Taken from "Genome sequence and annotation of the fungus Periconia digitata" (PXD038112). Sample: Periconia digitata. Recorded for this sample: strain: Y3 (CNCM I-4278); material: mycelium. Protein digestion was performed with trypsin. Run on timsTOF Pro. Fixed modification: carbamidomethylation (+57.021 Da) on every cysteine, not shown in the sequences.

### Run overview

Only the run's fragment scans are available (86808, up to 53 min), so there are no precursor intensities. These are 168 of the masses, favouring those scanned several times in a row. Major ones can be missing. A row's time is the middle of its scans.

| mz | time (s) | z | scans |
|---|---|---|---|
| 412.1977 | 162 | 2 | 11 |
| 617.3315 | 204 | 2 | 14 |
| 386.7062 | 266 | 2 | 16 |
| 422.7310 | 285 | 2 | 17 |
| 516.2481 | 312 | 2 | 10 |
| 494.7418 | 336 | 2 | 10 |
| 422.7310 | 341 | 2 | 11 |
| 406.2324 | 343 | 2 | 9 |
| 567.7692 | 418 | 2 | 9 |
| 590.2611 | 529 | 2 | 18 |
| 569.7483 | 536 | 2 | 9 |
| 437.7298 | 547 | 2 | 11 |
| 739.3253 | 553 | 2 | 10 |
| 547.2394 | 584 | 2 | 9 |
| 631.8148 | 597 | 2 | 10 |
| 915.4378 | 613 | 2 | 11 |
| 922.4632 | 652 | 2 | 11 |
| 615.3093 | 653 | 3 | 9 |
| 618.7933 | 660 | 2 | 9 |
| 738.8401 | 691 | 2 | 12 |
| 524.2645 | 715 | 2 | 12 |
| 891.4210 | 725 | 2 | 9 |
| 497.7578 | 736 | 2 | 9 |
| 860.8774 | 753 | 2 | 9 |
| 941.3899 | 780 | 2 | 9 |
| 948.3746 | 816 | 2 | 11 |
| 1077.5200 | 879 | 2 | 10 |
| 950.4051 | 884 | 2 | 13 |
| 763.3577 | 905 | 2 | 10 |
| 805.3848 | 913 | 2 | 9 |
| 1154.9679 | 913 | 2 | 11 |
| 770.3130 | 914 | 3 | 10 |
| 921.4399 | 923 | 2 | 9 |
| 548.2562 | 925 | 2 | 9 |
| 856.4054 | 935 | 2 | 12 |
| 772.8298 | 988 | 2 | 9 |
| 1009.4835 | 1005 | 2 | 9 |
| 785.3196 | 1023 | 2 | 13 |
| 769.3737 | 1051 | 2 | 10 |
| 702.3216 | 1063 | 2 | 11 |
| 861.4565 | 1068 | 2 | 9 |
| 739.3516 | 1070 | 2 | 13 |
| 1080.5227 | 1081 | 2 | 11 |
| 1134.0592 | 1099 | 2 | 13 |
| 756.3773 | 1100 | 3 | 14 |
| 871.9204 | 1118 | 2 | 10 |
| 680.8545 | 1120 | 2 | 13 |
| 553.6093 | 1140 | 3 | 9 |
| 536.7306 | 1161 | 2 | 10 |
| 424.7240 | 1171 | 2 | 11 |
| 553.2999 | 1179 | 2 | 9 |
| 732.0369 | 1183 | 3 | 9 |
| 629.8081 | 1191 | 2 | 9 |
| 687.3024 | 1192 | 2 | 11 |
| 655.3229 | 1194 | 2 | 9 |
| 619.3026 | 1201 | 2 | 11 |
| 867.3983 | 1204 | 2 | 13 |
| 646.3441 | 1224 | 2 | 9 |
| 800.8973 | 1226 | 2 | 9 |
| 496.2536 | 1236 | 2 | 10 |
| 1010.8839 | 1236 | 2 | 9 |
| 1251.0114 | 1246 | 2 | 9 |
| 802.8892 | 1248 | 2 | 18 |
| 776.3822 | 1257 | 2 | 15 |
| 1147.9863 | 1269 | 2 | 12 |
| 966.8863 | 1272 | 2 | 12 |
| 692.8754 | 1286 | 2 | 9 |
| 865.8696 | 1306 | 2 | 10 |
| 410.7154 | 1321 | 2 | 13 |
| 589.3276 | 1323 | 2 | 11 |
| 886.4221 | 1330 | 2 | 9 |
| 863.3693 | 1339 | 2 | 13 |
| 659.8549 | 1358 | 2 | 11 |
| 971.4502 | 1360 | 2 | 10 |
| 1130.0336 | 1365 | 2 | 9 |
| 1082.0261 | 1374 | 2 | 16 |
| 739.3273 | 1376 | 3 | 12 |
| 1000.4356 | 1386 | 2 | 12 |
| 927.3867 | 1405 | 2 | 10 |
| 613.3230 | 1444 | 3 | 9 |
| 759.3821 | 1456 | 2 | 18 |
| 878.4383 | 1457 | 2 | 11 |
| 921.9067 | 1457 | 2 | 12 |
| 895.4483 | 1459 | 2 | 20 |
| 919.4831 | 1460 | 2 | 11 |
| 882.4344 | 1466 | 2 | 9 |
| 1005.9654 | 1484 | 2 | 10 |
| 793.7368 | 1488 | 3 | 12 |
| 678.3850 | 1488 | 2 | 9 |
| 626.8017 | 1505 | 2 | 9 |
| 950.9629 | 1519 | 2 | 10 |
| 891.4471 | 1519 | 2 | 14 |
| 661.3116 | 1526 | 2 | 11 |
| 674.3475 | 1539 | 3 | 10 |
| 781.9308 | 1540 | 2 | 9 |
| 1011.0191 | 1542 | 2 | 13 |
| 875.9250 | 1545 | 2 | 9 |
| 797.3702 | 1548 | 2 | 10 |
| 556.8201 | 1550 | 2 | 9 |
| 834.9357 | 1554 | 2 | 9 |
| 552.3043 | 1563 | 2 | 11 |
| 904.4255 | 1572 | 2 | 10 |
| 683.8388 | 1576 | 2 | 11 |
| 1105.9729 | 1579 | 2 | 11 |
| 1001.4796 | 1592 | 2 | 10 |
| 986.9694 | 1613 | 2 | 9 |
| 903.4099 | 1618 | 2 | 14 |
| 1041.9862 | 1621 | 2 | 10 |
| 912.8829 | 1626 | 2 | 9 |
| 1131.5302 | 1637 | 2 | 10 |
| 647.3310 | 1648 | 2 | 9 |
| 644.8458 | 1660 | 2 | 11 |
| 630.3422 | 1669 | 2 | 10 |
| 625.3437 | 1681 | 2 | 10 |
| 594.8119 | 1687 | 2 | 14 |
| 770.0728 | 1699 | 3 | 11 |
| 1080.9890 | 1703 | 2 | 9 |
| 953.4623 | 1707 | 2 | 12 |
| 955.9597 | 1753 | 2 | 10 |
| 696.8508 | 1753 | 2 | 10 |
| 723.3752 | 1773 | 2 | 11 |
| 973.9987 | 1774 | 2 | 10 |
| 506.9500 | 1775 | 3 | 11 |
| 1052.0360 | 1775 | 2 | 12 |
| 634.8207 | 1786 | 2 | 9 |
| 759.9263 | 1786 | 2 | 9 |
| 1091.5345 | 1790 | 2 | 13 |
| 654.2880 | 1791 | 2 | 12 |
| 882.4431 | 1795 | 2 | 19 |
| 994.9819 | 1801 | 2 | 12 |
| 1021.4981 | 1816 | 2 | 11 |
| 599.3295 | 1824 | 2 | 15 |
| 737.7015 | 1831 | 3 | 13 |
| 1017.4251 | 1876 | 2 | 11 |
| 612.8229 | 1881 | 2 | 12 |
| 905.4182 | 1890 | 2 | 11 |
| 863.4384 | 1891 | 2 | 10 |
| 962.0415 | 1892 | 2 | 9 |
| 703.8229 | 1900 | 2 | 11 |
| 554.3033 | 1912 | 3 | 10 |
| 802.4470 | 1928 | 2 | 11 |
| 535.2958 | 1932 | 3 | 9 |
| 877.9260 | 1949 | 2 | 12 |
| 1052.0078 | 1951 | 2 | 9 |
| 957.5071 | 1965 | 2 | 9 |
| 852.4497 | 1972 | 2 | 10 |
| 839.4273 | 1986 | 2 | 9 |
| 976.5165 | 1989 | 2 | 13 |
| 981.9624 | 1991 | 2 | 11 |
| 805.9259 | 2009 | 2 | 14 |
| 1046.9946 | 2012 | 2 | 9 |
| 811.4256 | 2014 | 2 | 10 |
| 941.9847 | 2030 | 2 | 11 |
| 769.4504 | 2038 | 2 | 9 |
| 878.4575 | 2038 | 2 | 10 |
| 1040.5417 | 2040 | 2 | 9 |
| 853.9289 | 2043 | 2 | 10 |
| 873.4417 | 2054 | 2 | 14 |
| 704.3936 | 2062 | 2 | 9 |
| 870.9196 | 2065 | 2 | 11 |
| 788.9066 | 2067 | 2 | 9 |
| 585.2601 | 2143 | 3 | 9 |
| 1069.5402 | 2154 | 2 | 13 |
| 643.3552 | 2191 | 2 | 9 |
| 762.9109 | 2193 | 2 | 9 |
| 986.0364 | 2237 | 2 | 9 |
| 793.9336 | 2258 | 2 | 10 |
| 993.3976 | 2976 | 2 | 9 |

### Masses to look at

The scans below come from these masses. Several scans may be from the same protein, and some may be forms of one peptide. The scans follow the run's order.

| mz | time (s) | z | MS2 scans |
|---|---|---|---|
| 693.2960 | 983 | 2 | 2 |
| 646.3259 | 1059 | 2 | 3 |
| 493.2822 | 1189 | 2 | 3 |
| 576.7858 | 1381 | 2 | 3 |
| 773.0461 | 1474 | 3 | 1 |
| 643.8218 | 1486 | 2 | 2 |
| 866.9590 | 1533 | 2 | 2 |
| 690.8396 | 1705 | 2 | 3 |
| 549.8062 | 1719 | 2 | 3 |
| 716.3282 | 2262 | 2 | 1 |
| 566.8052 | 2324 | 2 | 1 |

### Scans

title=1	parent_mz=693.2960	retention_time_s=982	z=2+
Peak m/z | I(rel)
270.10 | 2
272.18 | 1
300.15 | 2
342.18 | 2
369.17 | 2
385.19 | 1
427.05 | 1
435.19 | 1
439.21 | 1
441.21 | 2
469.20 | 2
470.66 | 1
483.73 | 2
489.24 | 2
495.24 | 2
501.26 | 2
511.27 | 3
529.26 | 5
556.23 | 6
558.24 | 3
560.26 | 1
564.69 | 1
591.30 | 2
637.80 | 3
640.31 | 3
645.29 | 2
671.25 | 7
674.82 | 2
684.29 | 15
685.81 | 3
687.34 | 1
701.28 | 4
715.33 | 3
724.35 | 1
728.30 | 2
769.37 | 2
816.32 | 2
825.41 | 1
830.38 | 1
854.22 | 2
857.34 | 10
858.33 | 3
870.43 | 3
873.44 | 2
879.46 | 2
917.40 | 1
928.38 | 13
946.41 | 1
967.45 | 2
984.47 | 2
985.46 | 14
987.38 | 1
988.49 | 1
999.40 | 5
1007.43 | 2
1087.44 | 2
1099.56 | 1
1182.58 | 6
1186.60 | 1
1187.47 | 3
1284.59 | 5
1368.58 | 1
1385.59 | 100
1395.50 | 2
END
Proposed sequence: TPTSAAWDSPESH (99%)
From: Cystathionine beta-synthase (PDIGIT_LOCUS10559, A0A9W4XXB6)
Matched peaks: 300.15 [b3], 369.17 [b4-H2O], 469.20 [y4], 501.26 [a6], 529.26 [b6], 556.23 [y5], 671.25 [y6], 684.29 [prec-H2O++], 687.34 [a7], 715.33 [b7], 830.38 [b8], 857.34 [y7], 917.40 [b9], 928.38 [y8], 999.40 [y9], 1187.47 [y11], 1385.59 [prec]

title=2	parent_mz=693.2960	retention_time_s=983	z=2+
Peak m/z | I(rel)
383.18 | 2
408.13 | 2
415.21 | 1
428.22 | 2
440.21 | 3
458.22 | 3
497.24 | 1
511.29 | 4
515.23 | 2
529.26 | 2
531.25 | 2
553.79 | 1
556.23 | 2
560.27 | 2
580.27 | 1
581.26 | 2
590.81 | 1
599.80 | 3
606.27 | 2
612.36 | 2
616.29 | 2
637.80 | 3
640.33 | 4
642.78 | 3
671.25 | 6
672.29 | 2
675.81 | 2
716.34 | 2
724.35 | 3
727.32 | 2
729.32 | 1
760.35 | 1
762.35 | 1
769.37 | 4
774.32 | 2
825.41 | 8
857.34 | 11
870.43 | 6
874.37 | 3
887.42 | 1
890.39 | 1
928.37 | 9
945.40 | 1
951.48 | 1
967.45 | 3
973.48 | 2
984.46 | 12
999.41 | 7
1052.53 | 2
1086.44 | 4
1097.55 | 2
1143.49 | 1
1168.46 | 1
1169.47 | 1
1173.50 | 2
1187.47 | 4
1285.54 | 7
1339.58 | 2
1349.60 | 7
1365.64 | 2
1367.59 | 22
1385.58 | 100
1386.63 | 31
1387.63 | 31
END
Same precursor as scan 1 and at about the same time. The peaks in common include that scan's b6, y5, y6, y7, y8 and y9.
Proposed sequence: TPTSAAWDSPESH (90%)
From: Cystathionine beta-synthase (PDIGIT_LOCUS10559, A0A9W4XXB6)
Matched peaks: 440.21 [b5-H2O], 458.22 [b5], 529.26 [b6], 556.23 [y5], 642.78 [y12++], 671.25 [y6], 857.34 [y7], 928.37 [y8], 999.41 [y9], 1086.44 [y10], 1143.49 [b11], 1169.47 [y11-H2O], 1385.58 [prec]

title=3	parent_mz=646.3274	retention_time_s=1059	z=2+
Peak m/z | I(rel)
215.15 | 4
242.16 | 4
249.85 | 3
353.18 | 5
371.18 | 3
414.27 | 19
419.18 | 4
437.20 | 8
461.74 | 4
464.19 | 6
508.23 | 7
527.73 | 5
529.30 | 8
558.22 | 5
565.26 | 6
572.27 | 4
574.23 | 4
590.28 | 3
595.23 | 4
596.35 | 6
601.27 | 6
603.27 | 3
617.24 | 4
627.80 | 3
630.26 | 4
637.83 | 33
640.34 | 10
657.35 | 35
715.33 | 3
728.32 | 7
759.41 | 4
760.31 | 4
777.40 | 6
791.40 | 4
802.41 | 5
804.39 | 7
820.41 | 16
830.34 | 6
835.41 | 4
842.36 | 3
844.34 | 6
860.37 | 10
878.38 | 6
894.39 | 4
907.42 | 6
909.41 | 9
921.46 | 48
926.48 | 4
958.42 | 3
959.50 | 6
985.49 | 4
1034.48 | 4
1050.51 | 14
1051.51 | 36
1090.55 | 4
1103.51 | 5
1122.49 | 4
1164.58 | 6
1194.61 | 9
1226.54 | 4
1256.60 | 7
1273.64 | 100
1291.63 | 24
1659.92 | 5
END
Proposed sequence: unknown

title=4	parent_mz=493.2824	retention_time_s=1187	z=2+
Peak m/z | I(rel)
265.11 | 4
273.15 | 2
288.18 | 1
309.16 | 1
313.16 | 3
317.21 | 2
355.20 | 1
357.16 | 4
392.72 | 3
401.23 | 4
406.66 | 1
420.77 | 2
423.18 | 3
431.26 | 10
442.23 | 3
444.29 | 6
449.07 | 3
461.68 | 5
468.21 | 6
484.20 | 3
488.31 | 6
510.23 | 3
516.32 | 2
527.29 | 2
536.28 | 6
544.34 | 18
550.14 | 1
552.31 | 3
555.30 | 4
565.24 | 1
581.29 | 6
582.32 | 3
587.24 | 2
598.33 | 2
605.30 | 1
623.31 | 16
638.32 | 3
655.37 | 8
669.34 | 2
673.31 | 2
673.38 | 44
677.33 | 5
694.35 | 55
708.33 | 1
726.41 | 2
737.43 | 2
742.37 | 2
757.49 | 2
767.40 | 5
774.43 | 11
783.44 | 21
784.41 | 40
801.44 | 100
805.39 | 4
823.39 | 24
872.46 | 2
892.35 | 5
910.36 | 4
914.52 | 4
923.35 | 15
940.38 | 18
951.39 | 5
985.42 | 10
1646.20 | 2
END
Proposed sequence: AIQELNLGK (99%)
From: Cystathionine beta-synthase (PDIGIT_LOCUS10559, A0A9W4XXB6)
Matched peaks: 317.21 [y3], 392.72 [y7-NH3++], 401.23 [y7++], 431.26 [y4], 442.23 [b4], 544.34 [y5], 555.30 [b5], 655.37 [y6-H2O], 669.34 [b6], 673.38 [y6], 783.44 [y7-H2O], 784.41 [y7-NH3], 801.44 [y7], 914.52 [y8]
Likely co-fragmented peptide: YEASDVFR, charge 2, m/z 493.73; its peaks: 536.28 [y4], 623.31 [y5], 694.35 [y6], 823.39 [y7]

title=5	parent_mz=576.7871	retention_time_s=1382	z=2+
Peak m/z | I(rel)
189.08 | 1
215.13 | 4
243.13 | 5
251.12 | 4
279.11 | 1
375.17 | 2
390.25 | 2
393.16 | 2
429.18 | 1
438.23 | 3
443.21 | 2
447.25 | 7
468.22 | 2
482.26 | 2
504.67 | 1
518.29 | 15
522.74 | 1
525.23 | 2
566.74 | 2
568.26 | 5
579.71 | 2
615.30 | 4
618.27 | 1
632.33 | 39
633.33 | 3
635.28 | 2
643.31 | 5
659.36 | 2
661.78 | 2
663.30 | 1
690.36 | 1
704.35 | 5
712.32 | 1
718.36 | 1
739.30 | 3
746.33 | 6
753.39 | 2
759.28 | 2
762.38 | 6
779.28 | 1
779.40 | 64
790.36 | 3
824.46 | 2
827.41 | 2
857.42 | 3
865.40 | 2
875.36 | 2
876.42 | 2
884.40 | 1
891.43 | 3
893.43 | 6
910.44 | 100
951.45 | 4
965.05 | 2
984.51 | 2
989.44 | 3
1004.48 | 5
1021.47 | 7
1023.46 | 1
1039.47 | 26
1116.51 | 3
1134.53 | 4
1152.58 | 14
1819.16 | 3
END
Proposed sequence: LEMFNAGGSVK (99%)
From: Cystathionine beta-synthase (PDIGIT_LOCUS10559, A0A9W4XXB6)
Matched peaks: 215.13 [a2], 243.13 [b2], 251.12 [internal MF-CO], 279.11 [internal MF], 393.16 [internal MFN], 447.25 [y5], 518.29 [y6], 568.26 [prec-NH3++], 615.30 [y7-NH3], 618.27 [b5-NH3], 632.33 [y7], 635.28 [b5], 762.38 [y8-NH3], 779.40 [y8], 893.43 [y9-NH3], 910.44 [y9], 989.44 [b10-NH3], 1021.47 [y10-H2O], 1039.47 [y10]

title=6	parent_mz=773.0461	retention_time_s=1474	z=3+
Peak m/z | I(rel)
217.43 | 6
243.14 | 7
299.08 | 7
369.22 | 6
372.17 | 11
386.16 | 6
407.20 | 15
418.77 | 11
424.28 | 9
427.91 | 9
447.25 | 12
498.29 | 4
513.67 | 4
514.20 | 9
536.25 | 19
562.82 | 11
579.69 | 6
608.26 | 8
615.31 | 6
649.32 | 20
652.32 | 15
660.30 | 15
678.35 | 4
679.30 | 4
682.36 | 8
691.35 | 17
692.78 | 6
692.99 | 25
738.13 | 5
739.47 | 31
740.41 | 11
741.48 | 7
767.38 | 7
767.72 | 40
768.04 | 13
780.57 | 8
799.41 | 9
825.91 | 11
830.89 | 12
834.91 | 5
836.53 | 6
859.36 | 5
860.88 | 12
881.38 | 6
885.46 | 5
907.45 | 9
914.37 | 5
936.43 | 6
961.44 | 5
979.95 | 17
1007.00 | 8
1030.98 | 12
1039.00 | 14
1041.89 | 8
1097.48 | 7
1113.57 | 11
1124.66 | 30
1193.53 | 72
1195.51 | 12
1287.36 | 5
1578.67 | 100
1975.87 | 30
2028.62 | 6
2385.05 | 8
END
Proposed sequence: LKPVTTVPSNSPCSEAIETMR (90%)
From: Cystathionine beta-synthase (PDIGIT_LOCUS10559, A0A9W4XXB6)
Matched peaks: 386.16 [internal PSNS], 407.20 [y3], 418.77 [b8++], 498.29 [internal PVTTV], 536.25 [y4], 562.82 [b11++], 649.32 [y5], 682.36 [b13-H2O++], 691.35 [b13++], 739.47 [b7], 767.38 [prec-NH3+++], 799.41 [b15++], 825.91 [b16-H2O++], 834.91 [b16++], 836.53 [b8], 881.38 [y16-NH3++], 936.43 [y8], 1193.53 [y10], 1578.67 [y14]

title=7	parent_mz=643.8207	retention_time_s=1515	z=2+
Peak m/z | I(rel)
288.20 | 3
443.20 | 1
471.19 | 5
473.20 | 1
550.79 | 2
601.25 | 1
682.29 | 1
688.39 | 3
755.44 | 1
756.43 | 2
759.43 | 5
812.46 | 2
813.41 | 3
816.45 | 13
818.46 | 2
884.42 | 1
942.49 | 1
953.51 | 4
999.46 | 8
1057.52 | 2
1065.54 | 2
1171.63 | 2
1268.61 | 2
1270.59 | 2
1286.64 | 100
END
Proposed sequence: DAFHGATIADLR (99%)
From: Cystathionine beta-synthase (PDIGIT_LOCUS10559, A0A9W4XXB6)
Matched peaks: 288.20 [y2], 443.20 [a4], 471.19 [b4], 550.79 [y10++], 682.29 [b7-H2O], 688.39 [y6], 759.43 [y7], 816.45 [y8], 884.42 [b9], 953.51 [y9], 999.46 [b10], 1171.63 [y11], 1286.64 [prec]

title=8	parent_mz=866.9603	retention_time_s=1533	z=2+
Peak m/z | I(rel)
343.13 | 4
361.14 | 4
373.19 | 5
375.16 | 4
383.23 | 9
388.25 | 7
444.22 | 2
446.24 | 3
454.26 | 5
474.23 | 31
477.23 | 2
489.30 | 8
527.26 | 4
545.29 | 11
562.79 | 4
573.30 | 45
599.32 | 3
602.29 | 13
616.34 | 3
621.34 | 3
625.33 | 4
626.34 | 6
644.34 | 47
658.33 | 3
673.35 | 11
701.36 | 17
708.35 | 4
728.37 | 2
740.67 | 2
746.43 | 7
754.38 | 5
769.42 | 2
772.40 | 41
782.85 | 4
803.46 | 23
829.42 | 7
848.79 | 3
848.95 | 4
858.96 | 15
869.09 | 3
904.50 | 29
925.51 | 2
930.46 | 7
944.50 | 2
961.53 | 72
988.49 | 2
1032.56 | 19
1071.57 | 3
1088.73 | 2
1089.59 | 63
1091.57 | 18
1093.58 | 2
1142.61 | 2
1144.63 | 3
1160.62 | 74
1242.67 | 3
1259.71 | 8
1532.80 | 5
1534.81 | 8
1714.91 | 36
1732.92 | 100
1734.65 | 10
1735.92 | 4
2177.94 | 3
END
Proposed sequence: VTCLVAGAGTGGTVTGIAK (99%)
From: Cystathionine beta-synthase (PDIGIT_LOCUS10559, A0A9W4XXB6)
Matched peaks: 343.13 [b3-H2O], 373.19 [internal CLV], 388.25 [y4], 446.24 [a4], 474.23 [b4], 489.30 [y5], 545.29 [y13++], 573.30 [b5], 621.34 [y15-H2O++], 626.34 [b6-H2O], 644.34 [b6], 701.36 [b7], 746.43 [y8], 754.38 [b8-H2O], 772.40 [b8], 803.46 [y9], 829.42 [b9], 904.50 [y10], 930.46 [b10], 944.50 [y11-NH3], 961.53 [y11], 1032.56 [y12], 1071.57 [y13-H2O], 1089.59 [y13], 1142.61 [y14-H2O], 1160.62 [y14], 1242.67 [y15-NH3], 1259.71 [y15], 1532.80 [y17], 1732.92 [prec]

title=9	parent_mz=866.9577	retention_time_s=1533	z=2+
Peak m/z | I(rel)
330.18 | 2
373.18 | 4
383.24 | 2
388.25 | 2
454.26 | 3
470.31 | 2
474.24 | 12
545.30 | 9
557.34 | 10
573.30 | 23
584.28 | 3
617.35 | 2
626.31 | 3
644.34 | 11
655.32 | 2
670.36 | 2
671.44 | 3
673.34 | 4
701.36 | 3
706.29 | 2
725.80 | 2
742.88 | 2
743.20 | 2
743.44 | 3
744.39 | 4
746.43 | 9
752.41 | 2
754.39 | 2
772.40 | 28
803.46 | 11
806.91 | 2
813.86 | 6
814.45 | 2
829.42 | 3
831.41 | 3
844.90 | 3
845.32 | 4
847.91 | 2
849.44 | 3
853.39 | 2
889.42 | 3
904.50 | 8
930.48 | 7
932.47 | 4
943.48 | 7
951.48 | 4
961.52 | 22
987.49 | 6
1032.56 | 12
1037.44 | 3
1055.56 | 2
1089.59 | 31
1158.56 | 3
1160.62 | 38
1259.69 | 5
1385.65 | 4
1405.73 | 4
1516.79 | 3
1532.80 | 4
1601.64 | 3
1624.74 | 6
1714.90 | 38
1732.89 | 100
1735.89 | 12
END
Same precursor as scan 8 and at about the same time. Recurring here: scan 8's y10, y11, y12, y13, y13++, y14, y15 and y17.
Proposed sequence: VTCLVAGAGTGGTVTGIAK (99%)
From: Cystathionine beta-synthase (PDIGIT_LOCUS10559, A0A9W4XXB6)
Matched peaks: 388.25 [y4], 474.24 [b4], 545.30 [y13++], 573.30 [b5], 644.34 [b6], 701.36 [b7], 746.43 [y8], 754.39 [b8-H2O], 772.40 [b8], 803.46 [y9], 829.42 [b9], 904.50 [y10], 930.48 [b10], 961.52 [y11], 987.49 [b11], 1032.56 [y12], 1089.59 [y13], 1160.62 [y14], 1259.69 [y15], 1532.80 [y17]

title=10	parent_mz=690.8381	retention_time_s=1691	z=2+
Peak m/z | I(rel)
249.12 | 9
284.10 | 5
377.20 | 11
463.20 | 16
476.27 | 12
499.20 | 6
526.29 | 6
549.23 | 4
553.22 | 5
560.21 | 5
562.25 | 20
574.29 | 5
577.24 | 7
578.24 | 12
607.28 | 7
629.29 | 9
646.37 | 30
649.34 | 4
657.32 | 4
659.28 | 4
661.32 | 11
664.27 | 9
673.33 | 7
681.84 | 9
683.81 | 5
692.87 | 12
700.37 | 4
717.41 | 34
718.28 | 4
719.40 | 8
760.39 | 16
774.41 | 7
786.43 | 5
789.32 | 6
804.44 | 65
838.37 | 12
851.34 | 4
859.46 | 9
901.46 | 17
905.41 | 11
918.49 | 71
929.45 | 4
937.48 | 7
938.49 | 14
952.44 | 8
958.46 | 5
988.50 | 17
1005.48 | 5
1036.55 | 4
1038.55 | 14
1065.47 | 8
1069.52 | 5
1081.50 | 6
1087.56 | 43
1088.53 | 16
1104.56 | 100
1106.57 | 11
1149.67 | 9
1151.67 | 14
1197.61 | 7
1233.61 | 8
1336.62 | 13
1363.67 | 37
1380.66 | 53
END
Proposed sequence: FEWNSAAVVTEK (99%)
From: Cystathionine beta-synthase (PDIGIT_LOCUS10559, A0A9W4XXB6)
Matched peaks: 249.12 [a2], 377.20 [y3], 463.20 [b3], 476.27 [y4], 560.21 [b4-NH3], 577.24 [b4], 646.37 [y6], 664.27 [b5], 681.84 [prec-H2O++], 717.41 [y7], 718.28 [b6-NH3], 786.43 [y8-H2O], 789.32 [b7-NH3], 804.44 [y8], 901.46 [y9-NH3], 905.41 [b8], 918.49 [y9], 1104.56 [y10], 1233.61 [y11], 1380.66 [prec]

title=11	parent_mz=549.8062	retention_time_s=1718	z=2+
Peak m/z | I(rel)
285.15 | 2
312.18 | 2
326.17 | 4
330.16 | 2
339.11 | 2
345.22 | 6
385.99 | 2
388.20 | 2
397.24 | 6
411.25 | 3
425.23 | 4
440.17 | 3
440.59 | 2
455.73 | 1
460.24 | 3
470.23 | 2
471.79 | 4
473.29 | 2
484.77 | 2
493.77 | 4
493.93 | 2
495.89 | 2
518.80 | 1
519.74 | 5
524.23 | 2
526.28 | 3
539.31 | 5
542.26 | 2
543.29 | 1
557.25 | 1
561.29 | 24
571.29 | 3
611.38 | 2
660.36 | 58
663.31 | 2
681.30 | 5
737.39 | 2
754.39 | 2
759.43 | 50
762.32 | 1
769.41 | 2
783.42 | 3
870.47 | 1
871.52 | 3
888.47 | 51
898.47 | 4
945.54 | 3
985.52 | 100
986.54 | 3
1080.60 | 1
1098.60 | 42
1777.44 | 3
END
Proposed sequence: LPEVVTDLGR (99%)
From: Cystathionine beta-synthase (PDIGIT_LOCUS10559, A0A9W4XXB6)
Matched peaks: 326.17 [internal PEV], 330.16 [internal TDL], 345.22 [y3], 425.23 [internal PEVV], 460.24 [y4], 526.28 [internal PEVVT], 561.29 [y5], 660.36 [y6], 754.39 [b7], 759.43 [y7], 888.47 [y8], 985.52 [y9], 1098.60 [prec]

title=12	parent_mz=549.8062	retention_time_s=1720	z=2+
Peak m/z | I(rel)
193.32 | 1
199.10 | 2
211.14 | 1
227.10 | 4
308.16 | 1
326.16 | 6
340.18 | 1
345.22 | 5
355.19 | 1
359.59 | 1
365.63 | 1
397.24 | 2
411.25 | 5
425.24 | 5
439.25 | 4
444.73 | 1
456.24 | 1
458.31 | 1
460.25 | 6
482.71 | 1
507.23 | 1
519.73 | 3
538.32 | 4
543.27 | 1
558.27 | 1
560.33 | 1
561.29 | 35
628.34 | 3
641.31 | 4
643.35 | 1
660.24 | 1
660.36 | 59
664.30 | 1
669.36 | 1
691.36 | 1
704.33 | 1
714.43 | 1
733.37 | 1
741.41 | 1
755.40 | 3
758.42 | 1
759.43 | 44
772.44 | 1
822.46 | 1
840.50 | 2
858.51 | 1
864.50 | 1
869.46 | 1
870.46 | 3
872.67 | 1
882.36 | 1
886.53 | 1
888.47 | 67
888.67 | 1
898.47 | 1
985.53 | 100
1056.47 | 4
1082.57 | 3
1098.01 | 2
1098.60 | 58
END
Same precursor as scan 11 and at about the same time. Shared peaks include that scan's y3, y4, y5, y6, y7, y8 and y9.
Proposed sequence: LPEVVTDLGR (99%)
From: Cystathionine beta-synthase (PDIGIT_LOCUS10559, A0A9W4XXB6)
Matched peaks: 199.10 [internal PE-CO], 211.14 [b2], 227.10 [internal PE], 340.18 [b3], 345.22 [y3], 439.25 [b4], 444.73 [y8++], 460.25 [y4], 538.32 [b5], 561.29 [y5], 641.31 [internal PEVVTD], 660.36 [y6], 741.41 [y7-H2O], 759.43 [y7], 870.46 [y8-H2O], 888.47 [y8], 985.53 [y9], 1098.60 [prec]

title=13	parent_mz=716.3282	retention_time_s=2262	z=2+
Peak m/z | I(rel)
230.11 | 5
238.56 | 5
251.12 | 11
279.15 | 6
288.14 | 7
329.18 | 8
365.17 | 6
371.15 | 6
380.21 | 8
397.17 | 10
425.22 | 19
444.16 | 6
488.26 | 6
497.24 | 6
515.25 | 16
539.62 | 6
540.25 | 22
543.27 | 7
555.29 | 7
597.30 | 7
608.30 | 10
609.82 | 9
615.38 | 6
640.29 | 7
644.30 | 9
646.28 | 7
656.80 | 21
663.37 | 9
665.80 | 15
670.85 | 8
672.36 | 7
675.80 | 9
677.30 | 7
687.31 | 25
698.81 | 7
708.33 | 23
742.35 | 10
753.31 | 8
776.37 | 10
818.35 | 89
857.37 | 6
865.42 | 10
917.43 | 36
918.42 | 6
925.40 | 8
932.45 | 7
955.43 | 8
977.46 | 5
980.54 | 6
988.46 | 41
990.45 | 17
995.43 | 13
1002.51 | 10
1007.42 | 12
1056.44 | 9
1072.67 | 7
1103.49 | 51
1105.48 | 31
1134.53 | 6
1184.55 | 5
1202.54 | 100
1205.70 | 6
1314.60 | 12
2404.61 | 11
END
Proposed sequence: TQVDAVMFDFMK (99%)
From: Cystathionine beta-synthase (PDIGIT_LOCUS10559, A0A9W4XXB6)
Matched peaks: 230.11 [b2], 329.18 [b3], 425.22 [y3], 497.24 [b5-H2O], 515.25 [b5], 540.25 [y4], 656.80 [y11-H2O++], 665.80 [y11++], 687.31 [y5], 818.35 [y6], 917.43 [y7], 988.46 [y8], 1103.49 [y9], 1184.55 [y10-H2O], 1202.54 [y10]

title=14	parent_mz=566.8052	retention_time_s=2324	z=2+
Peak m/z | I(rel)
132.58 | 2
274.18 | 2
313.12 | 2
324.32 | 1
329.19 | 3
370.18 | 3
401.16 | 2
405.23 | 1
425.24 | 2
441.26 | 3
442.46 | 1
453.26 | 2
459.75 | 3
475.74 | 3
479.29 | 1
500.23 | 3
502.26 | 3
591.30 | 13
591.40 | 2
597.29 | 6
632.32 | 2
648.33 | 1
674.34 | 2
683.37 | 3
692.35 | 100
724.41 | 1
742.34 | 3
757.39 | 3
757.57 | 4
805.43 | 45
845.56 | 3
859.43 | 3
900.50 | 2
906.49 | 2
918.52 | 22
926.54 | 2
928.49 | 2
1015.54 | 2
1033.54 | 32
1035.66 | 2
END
Proposed sequence: VDLLTWMVR (99%)
From: Cystathionine beta-synthase (PDIGIT_LOCUS10559, A0A9W4XXB6)
Matched peaks: 274.18 [y2], 405.23 [y3], 459.75 [y7++], 591.30 [y4], 674.34 [y5-H2O], 692.35 [y5], 805.43 [y6], 859.43 [b7], 900.50 [y7-H2O], 918.52 [y7], 1015.54 [y8-H2O], 1033.54 [y8]

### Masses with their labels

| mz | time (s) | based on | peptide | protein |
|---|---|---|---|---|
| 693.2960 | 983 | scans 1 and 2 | TPTSAAWDSPESH | Cystathionine beta-synthase (A0A9W4XXB6) |
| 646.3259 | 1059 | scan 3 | not assigned | - |
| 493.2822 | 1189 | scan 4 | AIQELNLGK | Cystathionine beta-synthase (A0A9W4XXB6) |
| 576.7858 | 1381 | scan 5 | LEMFNAGGSVK | Cystathionine beta-synthase (A0A9W4XXB6) |
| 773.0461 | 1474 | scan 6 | LKPVTTVPSNSPCSEAIETMR | Cystathionine beta-synthase (A0A9W4XXB6) |
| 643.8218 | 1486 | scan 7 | DAFHGATIADLR | Cystathionine beta-synthase (A0A9W4XXB6) |
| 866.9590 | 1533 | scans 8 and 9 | VTCLVAGAGTGGTVTGIAK | Cystathionine beta-synthase (A0A9W4XXB6) |
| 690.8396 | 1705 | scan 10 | FEWNSAAVVTEK | Cystathionine beta-synthase (A0A9W4XXB6) |
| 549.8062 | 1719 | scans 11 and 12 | LPEVVTDLGR | Cystathionine beta-synthase (A0A9W4XXB6) |
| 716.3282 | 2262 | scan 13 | TQVDAVMFDFMK | Cystathionine beta-synthase (A0A9W4XXB6) |
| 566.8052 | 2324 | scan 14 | VDLLTWMVR | Cystathionine beta-synthase (A0A9W4XXB6) |

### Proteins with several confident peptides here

- Scans 1, 2, 4, 5, 6, 7, 8, 9, 10, 11, 12, 13 and 14: 10 peptides of Cystathionine beta-synthase (PDIGIT_LOCUS10559, A0A9W4XXB6). These scans cover residues 46-56, 128-140, 185-203, 298-306, 360-392, 434-455, 495-506 and 522-530 of its 540 residues.